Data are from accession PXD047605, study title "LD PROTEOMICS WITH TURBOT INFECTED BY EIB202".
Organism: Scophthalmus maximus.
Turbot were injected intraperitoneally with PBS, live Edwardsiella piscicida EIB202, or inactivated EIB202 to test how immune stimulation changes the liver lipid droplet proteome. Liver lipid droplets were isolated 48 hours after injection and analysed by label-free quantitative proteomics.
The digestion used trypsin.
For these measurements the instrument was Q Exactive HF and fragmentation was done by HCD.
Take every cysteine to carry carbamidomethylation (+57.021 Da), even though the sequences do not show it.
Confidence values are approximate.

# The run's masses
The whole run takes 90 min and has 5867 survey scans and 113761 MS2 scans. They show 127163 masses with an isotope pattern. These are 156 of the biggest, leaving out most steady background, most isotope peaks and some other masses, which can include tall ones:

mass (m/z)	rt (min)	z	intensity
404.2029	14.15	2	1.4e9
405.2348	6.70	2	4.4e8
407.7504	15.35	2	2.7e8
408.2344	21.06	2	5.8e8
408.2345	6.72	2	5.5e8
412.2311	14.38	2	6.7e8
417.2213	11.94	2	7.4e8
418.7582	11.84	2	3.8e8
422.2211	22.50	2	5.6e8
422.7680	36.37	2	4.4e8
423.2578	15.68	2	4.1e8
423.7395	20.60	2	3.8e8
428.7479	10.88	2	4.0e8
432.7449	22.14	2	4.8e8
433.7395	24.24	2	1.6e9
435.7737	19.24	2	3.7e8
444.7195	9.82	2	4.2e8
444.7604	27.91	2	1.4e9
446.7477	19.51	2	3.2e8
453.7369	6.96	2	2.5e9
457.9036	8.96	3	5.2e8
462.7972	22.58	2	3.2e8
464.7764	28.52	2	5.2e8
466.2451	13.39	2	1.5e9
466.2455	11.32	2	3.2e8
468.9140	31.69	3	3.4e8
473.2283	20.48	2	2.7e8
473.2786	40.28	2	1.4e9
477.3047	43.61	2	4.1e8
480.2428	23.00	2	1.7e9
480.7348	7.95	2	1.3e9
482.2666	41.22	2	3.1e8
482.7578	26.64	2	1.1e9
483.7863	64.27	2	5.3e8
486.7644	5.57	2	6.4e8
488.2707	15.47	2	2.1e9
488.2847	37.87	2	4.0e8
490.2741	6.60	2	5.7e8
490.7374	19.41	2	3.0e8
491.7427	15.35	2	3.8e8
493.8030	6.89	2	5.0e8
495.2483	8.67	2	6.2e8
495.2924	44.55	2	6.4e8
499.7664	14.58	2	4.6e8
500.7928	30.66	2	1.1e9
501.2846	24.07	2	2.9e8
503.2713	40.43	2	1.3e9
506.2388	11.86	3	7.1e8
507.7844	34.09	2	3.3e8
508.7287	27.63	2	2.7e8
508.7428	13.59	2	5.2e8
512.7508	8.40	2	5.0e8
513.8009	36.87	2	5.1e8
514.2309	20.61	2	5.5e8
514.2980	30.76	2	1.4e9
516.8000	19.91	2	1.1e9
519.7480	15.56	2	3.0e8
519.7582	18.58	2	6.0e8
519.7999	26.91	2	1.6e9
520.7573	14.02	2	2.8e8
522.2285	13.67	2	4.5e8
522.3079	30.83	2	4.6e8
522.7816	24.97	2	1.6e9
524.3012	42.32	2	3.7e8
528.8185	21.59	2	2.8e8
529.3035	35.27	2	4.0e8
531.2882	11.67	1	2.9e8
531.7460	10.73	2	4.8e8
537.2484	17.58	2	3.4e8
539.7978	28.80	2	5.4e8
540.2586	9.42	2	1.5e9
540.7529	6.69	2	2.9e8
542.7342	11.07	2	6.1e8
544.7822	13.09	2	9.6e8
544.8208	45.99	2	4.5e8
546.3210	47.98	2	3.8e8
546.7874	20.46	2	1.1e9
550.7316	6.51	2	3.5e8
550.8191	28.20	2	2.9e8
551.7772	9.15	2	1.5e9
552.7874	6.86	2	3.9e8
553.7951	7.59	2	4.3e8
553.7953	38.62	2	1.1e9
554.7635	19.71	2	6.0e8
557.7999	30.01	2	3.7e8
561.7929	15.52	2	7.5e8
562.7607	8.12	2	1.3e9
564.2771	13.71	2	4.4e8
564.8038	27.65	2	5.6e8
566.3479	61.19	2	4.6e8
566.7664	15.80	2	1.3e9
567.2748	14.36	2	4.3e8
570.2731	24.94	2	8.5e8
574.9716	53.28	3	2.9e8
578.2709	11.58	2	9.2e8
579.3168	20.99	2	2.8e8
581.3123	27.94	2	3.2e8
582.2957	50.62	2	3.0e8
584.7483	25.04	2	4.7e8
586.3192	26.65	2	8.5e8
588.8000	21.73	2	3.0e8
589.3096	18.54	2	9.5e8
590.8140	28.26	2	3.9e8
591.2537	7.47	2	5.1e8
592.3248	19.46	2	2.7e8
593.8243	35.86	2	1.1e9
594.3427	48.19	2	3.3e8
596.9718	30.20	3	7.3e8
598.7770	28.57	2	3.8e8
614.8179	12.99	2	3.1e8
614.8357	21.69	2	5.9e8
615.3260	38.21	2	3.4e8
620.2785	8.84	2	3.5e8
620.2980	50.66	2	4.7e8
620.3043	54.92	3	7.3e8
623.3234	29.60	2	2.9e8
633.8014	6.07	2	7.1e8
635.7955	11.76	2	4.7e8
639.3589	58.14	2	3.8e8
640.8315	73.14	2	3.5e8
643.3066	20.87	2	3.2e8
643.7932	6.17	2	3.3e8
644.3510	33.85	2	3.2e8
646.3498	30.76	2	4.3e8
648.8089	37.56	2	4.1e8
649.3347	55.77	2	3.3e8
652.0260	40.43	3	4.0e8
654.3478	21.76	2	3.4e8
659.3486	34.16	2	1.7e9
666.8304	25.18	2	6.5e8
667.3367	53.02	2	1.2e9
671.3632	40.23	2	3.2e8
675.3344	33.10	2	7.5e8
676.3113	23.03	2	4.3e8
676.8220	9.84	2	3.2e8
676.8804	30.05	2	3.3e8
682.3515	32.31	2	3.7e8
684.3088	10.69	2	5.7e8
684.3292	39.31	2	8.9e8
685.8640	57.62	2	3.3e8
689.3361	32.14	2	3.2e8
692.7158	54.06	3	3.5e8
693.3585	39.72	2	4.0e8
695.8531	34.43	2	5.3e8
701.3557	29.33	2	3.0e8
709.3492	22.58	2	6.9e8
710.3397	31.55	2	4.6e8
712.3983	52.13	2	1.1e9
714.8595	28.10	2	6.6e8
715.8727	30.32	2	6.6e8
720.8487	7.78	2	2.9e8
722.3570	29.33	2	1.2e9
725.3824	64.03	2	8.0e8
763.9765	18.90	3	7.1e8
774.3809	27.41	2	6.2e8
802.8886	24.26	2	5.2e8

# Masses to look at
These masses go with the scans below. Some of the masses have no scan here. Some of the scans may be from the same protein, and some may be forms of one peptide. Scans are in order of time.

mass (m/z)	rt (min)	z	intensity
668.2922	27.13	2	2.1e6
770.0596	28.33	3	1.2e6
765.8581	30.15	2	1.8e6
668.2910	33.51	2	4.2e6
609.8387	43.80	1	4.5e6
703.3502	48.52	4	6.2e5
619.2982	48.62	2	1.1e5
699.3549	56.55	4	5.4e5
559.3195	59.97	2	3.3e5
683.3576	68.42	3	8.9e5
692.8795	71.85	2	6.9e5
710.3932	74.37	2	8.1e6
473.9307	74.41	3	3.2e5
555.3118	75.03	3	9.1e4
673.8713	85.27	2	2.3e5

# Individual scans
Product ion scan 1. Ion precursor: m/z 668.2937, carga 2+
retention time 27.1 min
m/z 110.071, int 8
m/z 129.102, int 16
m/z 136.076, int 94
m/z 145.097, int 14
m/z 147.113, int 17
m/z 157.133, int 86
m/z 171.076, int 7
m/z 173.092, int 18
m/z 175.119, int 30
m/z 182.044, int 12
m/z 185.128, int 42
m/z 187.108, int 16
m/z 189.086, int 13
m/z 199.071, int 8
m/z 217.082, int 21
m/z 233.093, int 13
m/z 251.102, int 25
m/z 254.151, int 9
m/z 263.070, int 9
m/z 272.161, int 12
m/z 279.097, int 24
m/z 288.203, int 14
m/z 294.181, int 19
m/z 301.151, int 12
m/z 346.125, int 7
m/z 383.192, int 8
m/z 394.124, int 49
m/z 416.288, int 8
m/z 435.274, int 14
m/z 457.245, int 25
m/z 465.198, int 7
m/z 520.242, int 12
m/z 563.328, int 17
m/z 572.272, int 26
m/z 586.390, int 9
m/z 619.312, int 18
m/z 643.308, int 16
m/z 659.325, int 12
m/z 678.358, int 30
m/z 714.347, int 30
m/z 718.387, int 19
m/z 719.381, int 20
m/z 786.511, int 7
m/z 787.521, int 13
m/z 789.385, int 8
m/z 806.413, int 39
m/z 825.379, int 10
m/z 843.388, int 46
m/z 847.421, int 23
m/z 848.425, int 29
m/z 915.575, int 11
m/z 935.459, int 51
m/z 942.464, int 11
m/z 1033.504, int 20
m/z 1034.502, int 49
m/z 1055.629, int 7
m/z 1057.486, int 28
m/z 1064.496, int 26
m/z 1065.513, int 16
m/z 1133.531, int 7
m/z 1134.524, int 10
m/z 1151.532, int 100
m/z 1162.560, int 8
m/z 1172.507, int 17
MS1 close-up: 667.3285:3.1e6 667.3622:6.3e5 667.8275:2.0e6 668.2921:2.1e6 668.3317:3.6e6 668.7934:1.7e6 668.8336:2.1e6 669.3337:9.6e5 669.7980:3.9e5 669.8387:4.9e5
Potential peptides:
#1 YDDVEAAN(deam)YFK (prob. 0.99)
Source protein: NADH-ubiquinone oxidoreductase 75 kDa subunit, mitochondrial (SMAX5B_018658, A0A2U9CBK1)
Peak labels: y1-H2O 129.102 | immonium Y 136.076 | y1 147.113 | a2 251.102 | b2 279.097 | y2 294.181 | b3 394.124 | y3 457.245 | y9-H2O++ 520.242 | y4 572.272 | y5 643.308 | y6 714.347 | y7-H2O 825.379 | y7 843.388 | y8 942.464 | y9 1057.486 | y10 1172.507

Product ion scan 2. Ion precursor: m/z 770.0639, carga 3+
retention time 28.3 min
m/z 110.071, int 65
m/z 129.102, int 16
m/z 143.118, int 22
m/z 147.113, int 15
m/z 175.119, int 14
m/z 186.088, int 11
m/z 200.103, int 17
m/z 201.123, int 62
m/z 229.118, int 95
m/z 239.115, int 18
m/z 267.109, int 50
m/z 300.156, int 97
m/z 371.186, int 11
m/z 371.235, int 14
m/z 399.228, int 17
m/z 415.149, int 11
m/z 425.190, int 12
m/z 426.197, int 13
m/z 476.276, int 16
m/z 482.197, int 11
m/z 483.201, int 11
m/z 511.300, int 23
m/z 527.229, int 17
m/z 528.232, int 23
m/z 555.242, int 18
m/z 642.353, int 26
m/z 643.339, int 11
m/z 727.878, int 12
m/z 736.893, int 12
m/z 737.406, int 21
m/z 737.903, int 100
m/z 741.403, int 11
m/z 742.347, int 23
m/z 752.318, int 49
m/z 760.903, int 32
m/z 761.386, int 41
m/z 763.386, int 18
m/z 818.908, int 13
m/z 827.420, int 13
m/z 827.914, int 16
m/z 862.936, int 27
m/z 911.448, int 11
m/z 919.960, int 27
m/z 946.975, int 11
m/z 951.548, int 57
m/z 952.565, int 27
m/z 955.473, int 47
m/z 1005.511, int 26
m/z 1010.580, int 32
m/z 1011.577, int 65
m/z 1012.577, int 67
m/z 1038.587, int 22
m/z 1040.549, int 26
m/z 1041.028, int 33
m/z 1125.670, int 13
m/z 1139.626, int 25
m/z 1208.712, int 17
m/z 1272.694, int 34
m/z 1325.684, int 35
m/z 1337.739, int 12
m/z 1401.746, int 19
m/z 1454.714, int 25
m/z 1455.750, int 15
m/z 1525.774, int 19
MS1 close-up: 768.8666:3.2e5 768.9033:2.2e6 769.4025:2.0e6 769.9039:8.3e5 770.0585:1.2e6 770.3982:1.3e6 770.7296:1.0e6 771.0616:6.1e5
Potential peptides:
#1 VEAVANAQAEGETSPLVMHQVK (prob. 0.90)
Source protein: Amino acid transporter (F2P81_019887, A0A6A4RWI4)
Peak labels: immonium H 110.071 | y1-H2O 129.102 | y1 147.113 | int. AN 186.088 | int. AQ 200.103 | a2 201.123 | b2 229.118 | b3 300.156 | b4 399.228 | y8++ 476.276 | y4 511.300 | y13++ 727.878 | y6 741.403 | y14++ 763.386 | y15-NH3++ 818.908 | y15++ 827.420 | y15++ isotope 827.914 | y16++ 862.936 | y17-NH3++ 911.448 | y17++ 919.960 | y18-NH3++ 946.975 | y8 951.548 | y18++ 955.473 | y9 1038.587 | y10 1139.626 | y12 1325.684 | y13 1454.714 | y14 1525.774

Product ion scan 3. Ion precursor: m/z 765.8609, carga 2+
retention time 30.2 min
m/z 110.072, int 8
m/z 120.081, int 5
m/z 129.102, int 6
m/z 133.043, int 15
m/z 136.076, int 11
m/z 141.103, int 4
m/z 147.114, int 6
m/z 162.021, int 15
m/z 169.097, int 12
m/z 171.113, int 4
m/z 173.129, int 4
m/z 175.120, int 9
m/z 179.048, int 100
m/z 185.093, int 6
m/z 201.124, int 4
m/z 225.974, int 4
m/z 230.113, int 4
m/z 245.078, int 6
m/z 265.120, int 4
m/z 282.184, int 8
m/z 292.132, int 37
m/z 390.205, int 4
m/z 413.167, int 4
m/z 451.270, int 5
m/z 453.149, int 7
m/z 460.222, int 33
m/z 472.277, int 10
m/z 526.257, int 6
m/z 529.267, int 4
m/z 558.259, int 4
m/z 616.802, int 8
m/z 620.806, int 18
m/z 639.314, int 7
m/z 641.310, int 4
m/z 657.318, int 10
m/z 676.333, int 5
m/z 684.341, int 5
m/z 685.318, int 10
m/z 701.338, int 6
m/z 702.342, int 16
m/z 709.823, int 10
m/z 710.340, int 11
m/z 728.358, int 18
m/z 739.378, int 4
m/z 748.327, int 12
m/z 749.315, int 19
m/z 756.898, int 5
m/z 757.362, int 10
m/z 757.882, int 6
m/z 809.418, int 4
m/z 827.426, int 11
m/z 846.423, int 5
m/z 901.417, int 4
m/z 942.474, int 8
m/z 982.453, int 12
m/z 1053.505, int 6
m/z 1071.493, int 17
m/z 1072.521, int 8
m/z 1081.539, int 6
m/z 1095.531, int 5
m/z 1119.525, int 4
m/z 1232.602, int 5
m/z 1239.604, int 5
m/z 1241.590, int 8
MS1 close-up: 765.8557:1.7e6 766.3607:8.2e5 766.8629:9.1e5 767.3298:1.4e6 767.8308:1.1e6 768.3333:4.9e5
Potential peptides:
#1 AVTEGAQAVDEPAIC (prob. 0.99)
Source protein: NADH-ubiquinone oxidoreductase 75 kDa subunit, mitochondrial (SMAX5B_018658, A0A2U9CBK1)
Peak labels: immonium C(cam) 133.043 | int. PA-CO 141.103 | int. PA 169.097 | b2 171.113 | int. VT-CO 173.129 | y1 179.048 | int. VT 201.124 | int. DE 245.078 | int. PAI 282.184 | y2 292.132 | int. DEPA 413.167 | y4 460.222 | b6 529.267 | b7-H2O 639.314 | b7 657.318 | b8-H2O 710.340 | b8 728.358 | b9-H2O 809.418 | b9 827.426 | b11 1071.493

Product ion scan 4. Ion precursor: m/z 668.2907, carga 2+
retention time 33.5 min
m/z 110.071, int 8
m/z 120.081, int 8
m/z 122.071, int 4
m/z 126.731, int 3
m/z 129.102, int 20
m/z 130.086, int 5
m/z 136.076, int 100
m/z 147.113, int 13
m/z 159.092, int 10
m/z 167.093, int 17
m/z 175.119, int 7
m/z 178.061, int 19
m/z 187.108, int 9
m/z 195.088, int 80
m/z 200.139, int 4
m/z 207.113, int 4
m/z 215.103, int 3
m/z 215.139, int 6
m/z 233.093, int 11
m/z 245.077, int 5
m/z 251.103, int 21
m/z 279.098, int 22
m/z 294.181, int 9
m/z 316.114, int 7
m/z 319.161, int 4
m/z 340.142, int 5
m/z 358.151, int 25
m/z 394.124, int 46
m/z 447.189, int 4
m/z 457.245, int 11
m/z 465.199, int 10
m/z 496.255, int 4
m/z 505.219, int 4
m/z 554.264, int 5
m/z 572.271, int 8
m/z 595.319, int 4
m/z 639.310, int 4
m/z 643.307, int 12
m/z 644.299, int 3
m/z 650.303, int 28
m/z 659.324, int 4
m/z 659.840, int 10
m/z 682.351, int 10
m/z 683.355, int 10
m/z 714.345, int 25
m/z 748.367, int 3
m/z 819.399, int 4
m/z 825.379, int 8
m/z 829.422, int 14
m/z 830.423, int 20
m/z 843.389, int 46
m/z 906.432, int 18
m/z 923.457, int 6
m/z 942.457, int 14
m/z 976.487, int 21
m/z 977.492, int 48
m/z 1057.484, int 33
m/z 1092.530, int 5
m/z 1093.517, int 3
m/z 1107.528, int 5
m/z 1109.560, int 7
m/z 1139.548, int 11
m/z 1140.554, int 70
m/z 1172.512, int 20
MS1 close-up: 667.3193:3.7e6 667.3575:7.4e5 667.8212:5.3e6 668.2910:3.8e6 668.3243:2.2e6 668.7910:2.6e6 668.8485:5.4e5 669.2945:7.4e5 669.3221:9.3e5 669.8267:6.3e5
Same precursor as scan 1, but 6 min later. The peaks in common include that scan's y3, y4, y5, y6, y7, y8, y9 and y10.
Potential peptides:
#1 YDDVEAAN(deam)YFK (prob. 0.99)
Source protein: NADH-ubiquinone oxidoreductase 75 kDa subunit, mitochondrial (SMAX5B_018658, A0A2U9CBK1)
Peak labels: immonium F 120.081 | y1-H2O 129.102 | y1-NH3 130.086 | immonium Y 136.076 | y1 147.113 | int. DV-CO 187.108 | int. DV 215.103 | a2 251.103 | b2 279.098 | y2 294.181 | b3 394.124 | y3 457.245 | y4-H2O 554.264 | y4 572.271 | y5 643.307 | y6 714.345 | y7-H2O 825.379 | y7 843.389 | y8 942.457 | y9 1057.484 | y10 1172.512

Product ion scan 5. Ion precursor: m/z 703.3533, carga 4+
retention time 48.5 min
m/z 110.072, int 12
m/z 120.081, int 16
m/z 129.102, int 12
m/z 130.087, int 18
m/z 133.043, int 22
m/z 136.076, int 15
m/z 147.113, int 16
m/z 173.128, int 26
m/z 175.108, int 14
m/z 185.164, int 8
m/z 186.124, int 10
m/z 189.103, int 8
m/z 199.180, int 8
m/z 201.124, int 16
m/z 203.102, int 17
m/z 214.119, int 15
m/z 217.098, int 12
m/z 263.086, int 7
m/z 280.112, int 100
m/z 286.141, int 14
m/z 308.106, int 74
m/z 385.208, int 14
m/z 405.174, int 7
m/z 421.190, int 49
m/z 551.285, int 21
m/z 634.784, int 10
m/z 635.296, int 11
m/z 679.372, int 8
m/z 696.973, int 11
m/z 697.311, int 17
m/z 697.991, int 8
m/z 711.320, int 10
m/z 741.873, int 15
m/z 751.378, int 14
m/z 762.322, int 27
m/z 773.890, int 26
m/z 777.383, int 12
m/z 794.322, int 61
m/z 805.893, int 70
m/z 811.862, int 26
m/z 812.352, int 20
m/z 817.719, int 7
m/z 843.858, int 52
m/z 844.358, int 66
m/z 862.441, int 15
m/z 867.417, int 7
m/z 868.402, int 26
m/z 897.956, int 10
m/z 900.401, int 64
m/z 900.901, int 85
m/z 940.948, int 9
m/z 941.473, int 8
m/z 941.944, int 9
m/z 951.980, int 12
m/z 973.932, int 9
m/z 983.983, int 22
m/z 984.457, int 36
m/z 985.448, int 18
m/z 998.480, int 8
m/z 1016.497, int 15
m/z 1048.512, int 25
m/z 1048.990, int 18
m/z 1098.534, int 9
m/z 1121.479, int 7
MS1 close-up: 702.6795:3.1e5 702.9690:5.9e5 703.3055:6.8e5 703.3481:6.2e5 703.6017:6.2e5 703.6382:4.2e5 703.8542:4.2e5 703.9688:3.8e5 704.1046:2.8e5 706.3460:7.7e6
Potential peptides:
#1 TTTVVNVEGDALGAGILHHINQM(ox)EM(ox)K (prob. 0.90)
Source protein: Amino acid transporter (F2P81_019887, A0A6A4RWI4)
Peak labels: immonium H 110.072 | y1-H2O 129.102 | y1-NH3 130.087 | y1 147.113 | a2 175.108 | b2 203.102 | b3-H2O 286.141 | b4-H2O 385.208 | y3-H2O 405.174 | y12++ 741.873 | y13++ 777.383 | y6-H2O 794.322 | y14++ 805.893 | y15++ 862.441 | y16++ 897.956 | y18-CH4SO++ 951.980 | y18++ 983.983 | b10-H2O 998.480 | b10 1016.497 | y19++ 1048.512

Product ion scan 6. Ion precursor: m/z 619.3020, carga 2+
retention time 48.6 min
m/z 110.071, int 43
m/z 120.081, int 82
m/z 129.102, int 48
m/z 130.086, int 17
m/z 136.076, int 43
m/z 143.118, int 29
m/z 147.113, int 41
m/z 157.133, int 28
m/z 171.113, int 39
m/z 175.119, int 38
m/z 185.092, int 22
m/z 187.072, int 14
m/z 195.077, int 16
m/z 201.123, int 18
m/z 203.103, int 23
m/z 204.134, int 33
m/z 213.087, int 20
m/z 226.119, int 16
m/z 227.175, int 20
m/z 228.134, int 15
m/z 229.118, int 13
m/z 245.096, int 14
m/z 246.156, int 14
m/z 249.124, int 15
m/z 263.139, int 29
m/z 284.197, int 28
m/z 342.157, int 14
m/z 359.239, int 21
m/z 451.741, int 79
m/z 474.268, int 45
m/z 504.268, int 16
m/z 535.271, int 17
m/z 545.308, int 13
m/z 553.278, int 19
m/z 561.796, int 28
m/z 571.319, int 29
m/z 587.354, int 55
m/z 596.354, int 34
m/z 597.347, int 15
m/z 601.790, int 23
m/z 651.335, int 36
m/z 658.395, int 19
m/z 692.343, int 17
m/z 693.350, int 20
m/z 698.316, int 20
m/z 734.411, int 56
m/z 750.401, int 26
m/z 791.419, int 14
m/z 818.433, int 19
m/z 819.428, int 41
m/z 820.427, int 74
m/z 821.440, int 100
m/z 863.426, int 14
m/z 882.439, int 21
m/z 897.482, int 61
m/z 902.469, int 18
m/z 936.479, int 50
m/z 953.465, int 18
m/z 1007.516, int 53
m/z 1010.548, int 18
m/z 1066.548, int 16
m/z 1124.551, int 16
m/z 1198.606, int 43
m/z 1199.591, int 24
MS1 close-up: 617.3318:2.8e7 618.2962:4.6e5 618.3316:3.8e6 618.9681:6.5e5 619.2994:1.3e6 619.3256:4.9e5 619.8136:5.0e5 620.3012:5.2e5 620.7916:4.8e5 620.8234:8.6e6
Potential peptides:
#1 ETADSFLDLAR (prob. 0.90)
Source protein: Amino acid transporter (F2P81_019887, A0A6A4RWI4)
Peak labels: immonium F 120.081 | y1 175.119 | a2 203.103 | b2-H2O 213.087 | y2 246.156 | y3 359.239 | y4 474.268 | y9++ 504.268 | y5 587.354 | y6 734.411 | y7 821.440 | y8 936.479 | y9 1007.516

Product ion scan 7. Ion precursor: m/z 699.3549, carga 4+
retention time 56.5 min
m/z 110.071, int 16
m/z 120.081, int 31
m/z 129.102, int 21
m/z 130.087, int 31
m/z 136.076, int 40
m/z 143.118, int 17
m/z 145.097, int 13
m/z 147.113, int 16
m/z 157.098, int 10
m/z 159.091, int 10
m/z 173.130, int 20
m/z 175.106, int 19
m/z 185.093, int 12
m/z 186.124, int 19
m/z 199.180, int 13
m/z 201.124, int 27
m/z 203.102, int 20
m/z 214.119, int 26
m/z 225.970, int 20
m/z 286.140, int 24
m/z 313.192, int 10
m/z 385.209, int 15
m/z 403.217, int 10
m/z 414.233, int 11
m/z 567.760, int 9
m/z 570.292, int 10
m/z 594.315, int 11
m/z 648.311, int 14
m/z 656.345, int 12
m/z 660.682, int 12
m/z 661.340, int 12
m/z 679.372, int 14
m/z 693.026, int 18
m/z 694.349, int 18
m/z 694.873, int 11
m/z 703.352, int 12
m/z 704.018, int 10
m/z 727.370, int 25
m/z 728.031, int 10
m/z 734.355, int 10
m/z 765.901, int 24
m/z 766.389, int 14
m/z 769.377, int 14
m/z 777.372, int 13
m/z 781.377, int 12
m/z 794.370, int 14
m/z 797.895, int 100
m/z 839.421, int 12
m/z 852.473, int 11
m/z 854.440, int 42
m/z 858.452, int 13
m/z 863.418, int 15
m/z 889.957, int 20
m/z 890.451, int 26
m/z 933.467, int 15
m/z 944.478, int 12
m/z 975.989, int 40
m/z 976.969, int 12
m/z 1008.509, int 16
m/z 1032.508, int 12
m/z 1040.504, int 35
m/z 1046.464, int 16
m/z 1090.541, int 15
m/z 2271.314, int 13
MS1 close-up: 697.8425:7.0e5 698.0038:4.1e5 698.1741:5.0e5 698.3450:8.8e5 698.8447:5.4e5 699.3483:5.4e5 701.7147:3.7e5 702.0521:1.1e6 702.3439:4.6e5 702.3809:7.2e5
Compared with scan 5, this peptide measures about 15.99 Da lighter. Recurring here: that scan's b2 and y1. Moved by the same mass, divided by the ion's charge: that scan's y13++ to 769.377, y14++ to 797.895, y15++ to 854.440, y16++ to 889.957, y18++ to 975.989.
Potential peptides:
#1 TTTVVNVEGDALGAGILHHINQM(ox)EMK (prob. 0.65)
#2 TTTVVNVEGDALGAGILHHINQMEM(ox)K (prob. 0.25)
The fragments leave the site open.
Source protein: Amino acid transporter (F2P81_019887, A0A6A4RWI4)
Peak labels under the best match: immonium H 110.071 | y1-H2O 129.102 | y1-NH3 130.087 | y1 147.113 | a2 175.106 | b2-H2O 185.093 | b2 203.102 | b3-H2O 286.140 | b4-H2O 385.209 | b4 403.217 | int. TVVN 414.233 | y14-CH4SO++ 765.901 | y13++ 769.377 | y14++ 797.895 | y15++ 854.440 | y16++ 889.957 | y16++ isotope 890.451 | y18++ 975.989 | y19-CH4SO++ 1008.509 | y19++ 1040.504 | y8 1046.464

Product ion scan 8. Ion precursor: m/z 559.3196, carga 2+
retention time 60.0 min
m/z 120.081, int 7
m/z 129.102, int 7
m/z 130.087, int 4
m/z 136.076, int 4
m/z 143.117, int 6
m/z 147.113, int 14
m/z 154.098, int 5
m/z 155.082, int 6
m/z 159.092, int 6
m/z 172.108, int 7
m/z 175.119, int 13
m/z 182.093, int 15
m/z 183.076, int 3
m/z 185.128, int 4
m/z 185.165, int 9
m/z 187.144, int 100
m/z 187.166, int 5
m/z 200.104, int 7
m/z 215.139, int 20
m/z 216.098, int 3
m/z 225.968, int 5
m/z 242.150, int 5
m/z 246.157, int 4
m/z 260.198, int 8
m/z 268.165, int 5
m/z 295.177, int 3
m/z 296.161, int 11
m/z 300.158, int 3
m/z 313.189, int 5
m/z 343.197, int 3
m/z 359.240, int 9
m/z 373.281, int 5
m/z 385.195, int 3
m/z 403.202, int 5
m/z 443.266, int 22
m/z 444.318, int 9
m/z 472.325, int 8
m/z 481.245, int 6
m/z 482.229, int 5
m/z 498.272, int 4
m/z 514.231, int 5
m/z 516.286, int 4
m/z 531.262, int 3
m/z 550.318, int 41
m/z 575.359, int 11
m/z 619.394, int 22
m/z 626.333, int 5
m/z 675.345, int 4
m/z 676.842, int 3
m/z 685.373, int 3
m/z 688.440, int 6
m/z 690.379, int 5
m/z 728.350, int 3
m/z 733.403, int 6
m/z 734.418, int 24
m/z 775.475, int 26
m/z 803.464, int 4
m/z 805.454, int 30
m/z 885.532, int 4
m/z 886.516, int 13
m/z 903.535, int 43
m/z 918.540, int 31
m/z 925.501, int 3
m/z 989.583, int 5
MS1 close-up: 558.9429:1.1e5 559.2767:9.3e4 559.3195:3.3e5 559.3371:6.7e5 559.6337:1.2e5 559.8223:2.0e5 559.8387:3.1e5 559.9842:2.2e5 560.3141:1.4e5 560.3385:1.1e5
Potential peptides:
#1 QALADFLLAR (prob. 0.99)
Source protein: Conserved oligomeric Golgi complex subunit 1 (cog1, A0A2U9CR79)
Peak labels: immonium F 120.081 | a2 172.108 | y1 175.119 | b2-H2O 182.093 | b2-NH3 183.076 | b2 200.104 | y2 246.157 | b3-H2O 295.177 | b3-NH3 296.161 | int. LAD 300.158 | b3 313.189 | y3 359.240 | y4 472.325 | b5-H2O 481.245 | b5-NH3 482.229 | p-H2O++ 550.318 | y5 619.394 | y6 734.418 | y7 805.454 | y8 918.540 | y9 989.583

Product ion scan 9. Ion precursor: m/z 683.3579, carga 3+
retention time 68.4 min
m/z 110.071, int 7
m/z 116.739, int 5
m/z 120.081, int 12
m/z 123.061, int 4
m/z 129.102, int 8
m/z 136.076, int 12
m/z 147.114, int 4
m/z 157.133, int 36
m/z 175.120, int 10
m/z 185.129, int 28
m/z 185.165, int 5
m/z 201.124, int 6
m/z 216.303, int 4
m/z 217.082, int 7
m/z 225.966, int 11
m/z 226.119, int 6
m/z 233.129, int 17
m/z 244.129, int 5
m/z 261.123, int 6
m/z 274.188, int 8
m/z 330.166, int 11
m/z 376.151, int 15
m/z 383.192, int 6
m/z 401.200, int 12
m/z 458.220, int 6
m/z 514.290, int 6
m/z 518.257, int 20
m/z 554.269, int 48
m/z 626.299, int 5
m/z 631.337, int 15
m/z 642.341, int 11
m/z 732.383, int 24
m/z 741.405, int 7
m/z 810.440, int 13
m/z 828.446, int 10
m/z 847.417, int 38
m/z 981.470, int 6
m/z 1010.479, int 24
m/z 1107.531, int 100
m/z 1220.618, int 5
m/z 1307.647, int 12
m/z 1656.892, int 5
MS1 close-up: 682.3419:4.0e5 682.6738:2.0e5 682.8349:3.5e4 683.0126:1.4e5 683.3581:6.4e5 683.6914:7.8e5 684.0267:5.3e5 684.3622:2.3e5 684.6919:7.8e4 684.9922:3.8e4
Potential peptides:
#1 AISELAGVSLPYDTLDEVR (prob. 0.99)
Source protein: NADH-ubiquinone oxidoreductase 75 kDa subunit, mitochondrial (SMAX5B_018658, A0A2U9CBK1)
Peak labels: immonium Y 136.076 | a2 157.133 | y1 175.120 | b2 185.129 | int. IS 201.124 | int. SE 217.082 | int. GVS-H2O 226.119 | int. PY-CO 233.129 | int. GVS 244.129 | int. PY 261.123 | y2 274.188 | int. ISE 330.166 | int. PYD 376.151 | b4-H2O 383.192 | b4 401.200 | b5 514.290 | y4 518.257 | y9++ 554.269 | y5 631.337 | b7 642.341 | y6 732.383 | b8 741.405 | b9-H2O 810.440 | b9 828.446 | y7 847.417 | y8 1010.479 | y9 1107.531 | y10 1220.618 | y11 1307.647

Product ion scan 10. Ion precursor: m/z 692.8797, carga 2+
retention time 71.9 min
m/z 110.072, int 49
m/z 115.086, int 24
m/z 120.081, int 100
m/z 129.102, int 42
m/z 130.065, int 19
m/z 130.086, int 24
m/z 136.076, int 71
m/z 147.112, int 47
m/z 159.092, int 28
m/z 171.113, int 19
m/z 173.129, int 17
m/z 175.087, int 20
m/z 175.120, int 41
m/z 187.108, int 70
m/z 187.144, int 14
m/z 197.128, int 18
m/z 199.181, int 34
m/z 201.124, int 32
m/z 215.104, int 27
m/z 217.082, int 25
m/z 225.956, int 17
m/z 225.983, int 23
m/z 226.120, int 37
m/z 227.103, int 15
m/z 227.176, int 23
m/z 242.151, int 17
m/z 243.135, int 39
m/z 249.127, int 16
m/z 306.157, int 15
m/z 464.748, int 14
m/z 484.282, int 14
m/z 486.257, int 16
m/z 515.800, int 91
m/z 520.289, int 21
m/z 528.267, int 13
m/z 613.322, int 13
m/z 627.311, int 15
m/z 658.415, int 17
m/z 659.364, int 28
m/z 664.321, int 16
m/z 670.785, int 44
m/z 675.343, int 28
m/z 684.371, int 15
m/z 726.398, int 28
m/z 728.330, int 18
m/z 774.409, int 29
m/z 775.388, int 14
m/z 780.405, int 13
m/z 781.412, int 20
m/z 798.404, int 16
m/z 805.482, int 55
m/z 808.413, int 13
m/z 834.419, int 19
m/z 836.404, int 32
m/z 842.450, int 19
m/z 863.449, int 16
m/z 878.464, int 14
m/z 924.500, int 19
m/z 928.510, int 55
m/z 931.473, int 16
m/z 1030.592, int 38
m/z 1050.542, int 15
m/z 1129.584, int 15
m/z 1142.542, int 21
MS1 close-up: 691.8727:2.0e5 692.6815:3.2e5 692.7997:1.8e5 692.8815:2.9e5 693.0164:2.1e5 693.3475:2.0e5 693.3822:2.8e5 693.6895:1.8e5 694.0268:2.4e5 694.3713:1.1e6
Potential peptides: unidentified

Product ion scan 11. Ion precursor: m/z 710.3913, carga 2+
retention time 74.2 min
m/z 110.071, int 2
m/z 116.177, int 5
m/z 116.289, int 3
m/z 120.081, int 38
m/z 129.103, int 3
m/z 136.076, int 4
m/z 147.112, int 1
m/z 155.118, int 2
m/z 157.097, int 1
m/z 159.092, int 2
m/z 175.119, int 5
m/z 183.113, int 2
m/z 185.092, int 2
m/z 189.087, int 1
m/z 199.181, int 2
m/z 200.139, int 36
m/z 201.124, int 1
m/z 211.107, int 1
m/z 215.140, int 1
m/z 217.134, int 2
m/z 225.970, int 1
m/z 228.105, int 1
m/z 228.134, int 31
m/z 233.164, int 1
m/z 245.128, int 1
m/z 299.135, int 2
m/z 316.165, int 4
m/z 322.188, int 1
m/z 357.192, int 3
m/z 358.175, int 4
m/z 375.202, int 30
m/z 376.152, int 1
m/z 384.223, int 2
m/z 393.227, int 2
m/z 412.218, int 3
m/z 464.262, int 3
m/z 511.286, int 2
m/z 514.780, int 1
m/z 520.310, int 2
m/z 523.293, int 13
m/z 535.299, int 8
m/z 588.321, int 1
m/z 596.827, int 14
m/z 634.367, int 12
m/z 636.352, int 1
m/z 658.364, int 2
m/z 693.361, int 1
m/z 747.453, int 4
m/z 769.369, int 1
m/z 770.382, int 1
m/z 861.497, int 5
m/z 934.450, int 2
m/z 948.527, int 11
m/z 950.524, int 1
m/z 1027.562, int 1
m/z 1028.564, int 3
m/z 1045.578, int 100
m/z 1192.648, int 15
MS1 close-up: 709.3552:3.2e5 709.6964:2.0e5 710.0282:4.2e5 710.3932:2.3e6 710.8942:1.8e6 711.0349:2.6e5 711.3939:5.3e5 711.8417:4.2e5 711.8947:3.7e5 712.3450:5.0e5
Potential peptides:
#1 NLFPSNLVAAAFR (prob. 0.99)
Source protein: Amino acid transporter (F2P81_019887, A0A6A4RWI4)
Peak labels: immonium F 120.081 | int. PS-CO 157.097 | y1 175.119 | int. PS 185.092 | a2 200.139 | b2-NH3 211.107 | int. FP-CO 217.134 | b2 228.134 | int. FP 245.128 | int. PSN 299.135 | y2 322.188 | b3-H2O 357.192 | b3-NH3 358.175 | b3 375.202 | y3 393.227 | int. PSNL 412.218 | y4 464.262 | int. PSNLV 511.286 | y10-NH3++ 514.780 | y10++ 523.293 | y5 535.299 | y11++ 596.827 | y6 634.367 | y7 747.453 | y8 861.497 | y9 948.527 | b10 1027.562 | y10 1045.578 | y11 1192.648

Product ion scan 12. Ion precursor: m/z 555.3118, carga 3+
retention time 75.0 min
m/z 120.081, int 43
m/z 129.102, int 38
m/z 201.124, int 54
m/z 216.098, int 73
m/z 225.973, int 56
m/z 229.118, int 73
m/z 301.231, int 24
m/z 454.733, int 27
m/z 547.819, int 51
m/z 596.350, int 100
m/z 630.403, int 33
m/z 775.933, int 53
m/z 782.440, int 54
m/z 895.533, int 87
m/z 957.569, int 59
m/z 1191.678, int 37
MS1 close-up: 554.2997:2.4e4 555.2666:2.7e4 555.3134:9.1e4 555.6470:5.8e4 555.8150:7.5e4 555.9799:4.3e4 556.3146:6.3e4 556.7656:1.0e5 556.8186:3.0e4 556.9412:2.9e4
Potential peptides:
#1 IDLMPHDVITQLLR (prob. 0.90)
Source protein: Gamma-tubulin complex component (tubgcp2, A0A8D3ADE5)
Peak labels: a2 201.124 | b2 229.118 | y9++ 547.819 | y10++ 596.350 | y5 630.403 | y13++ 775.933 | y8 957.569 | y10 1191.678

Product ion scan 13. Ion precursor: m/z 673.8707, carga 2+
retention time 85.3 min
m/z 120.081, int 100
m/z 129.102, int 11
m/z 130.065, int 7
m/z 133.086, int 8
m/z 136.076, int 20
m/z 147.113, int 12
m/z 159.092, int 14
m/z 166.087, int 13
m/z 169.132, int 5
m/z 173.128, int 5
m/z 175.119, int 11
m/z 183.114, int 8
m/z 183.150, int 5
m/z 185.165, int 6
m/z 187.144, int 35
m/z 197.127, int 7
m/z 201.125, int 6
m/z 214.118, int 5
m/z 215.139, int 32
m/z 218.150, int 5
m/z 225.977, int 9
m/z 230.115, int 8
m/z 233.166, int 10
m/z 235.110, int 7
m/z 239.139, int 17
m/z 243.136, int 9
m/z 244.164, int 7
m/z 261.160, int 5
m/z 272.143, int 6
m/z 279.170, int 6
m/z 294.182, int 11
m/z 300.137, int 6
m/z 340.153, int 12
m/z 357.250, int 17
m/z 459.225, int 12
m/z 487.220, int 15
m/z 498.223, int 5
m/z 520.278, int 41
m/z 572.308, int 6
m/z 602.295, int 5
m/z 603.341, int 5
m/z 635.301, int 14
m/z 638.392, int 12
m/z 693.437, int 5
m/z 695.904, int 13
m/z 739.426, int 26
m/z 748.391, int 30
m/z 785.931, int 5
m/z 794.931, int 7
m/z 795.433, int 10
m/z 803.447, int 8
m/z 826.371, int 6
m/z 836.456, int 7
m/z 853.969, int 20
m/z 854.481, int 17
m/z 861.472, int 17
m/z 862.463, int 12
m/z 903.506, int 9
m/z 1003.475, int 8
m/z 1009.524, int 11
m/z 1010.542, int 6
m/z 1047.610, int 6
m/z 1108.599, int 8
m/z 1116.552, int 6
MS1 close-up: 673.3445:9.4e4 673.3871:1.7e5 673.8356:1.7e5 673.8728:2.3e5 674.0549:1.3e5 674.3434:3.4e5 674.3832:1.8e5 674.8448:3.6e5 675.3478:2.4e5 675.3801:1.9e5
Potential peptides: not identified

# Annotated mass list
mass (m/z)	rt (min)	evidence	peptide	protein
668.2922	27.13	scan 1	YDDVEAAN(deam)YFK	NADH-ubiquinone oxidoreductase 75 kDa subunit, mitochondrial (A0A2U9CBK1)
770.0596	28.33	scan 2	VEAVANAQAEGETSPLVMHQVK	Amino acid transporter (A0A6A4RWI4)
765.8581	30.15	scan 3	AVTEGAQAVDEPAIC	NADH-ubiquinone oxidoreductase 75 kDa subunit, mitochondrial (A0A2U9CBK1)
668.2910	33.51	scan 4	YDDVEAAN(deam)YFK	NADH-ubiquinone oxidoreductase 75 kDa subunit, mitochondrial (A0A2U9CBK1)
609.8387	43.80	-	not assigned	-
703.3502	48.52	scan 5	TTTVVNVEGDALGAGILHHINQM(ox)EM(ox)K	Amino acid transporter (A0A6A4RWI4)
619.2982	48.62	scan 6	ETADSFLDLAR	Amino acid transporter (A0A6A4RWI4)
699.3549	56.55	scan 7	TTTVVNVEGDALGAGILHHINQM(ox)EMK (site uncertain)	Amino acid transporter (A0A6A4RWI4)
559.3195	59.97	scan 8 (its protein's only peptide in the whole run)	QALADFLLAR	cog1 (rests on one peptide)
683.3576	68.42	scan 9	AISELAGVSLPYDTLDEVR	NADH-ubiquinone oxidoreductase 75 kDa subunit, mitochondrial (A0A2U9CBK1)
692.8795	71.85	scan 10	not assigned	-
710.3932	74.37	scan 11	NLFPSNLVAAAFR	Amino acid transporter (A0A6A4RWI4)
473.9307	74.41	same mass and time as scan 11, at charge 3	NLFPSNLVAAAFR	Amino acid transporter (A0A6A4RWI4)
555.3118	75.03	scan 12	IDLMPHDVITQLLR	tubgcp2
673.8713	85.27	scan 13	not assigned	-

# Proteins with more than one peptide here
- Scans 1, 3, 4 and 9: 3 peptides of NADH-ubiquinone oxidoreductase 75 kDa subunit, mitochondrial (SMAX5B_018658, A0A2U9CBK1). These scans cover residues 584-602, 615-625 and 672-686 of its 686 residues.
- Scans 2, 5, 6, 7 and 11: 4 peptides of Amino acid transporter (F2P81_019887, A0A6A4RWI4). These scans cover residues 162-185, 455-480 and 498-519 of its 532 residues.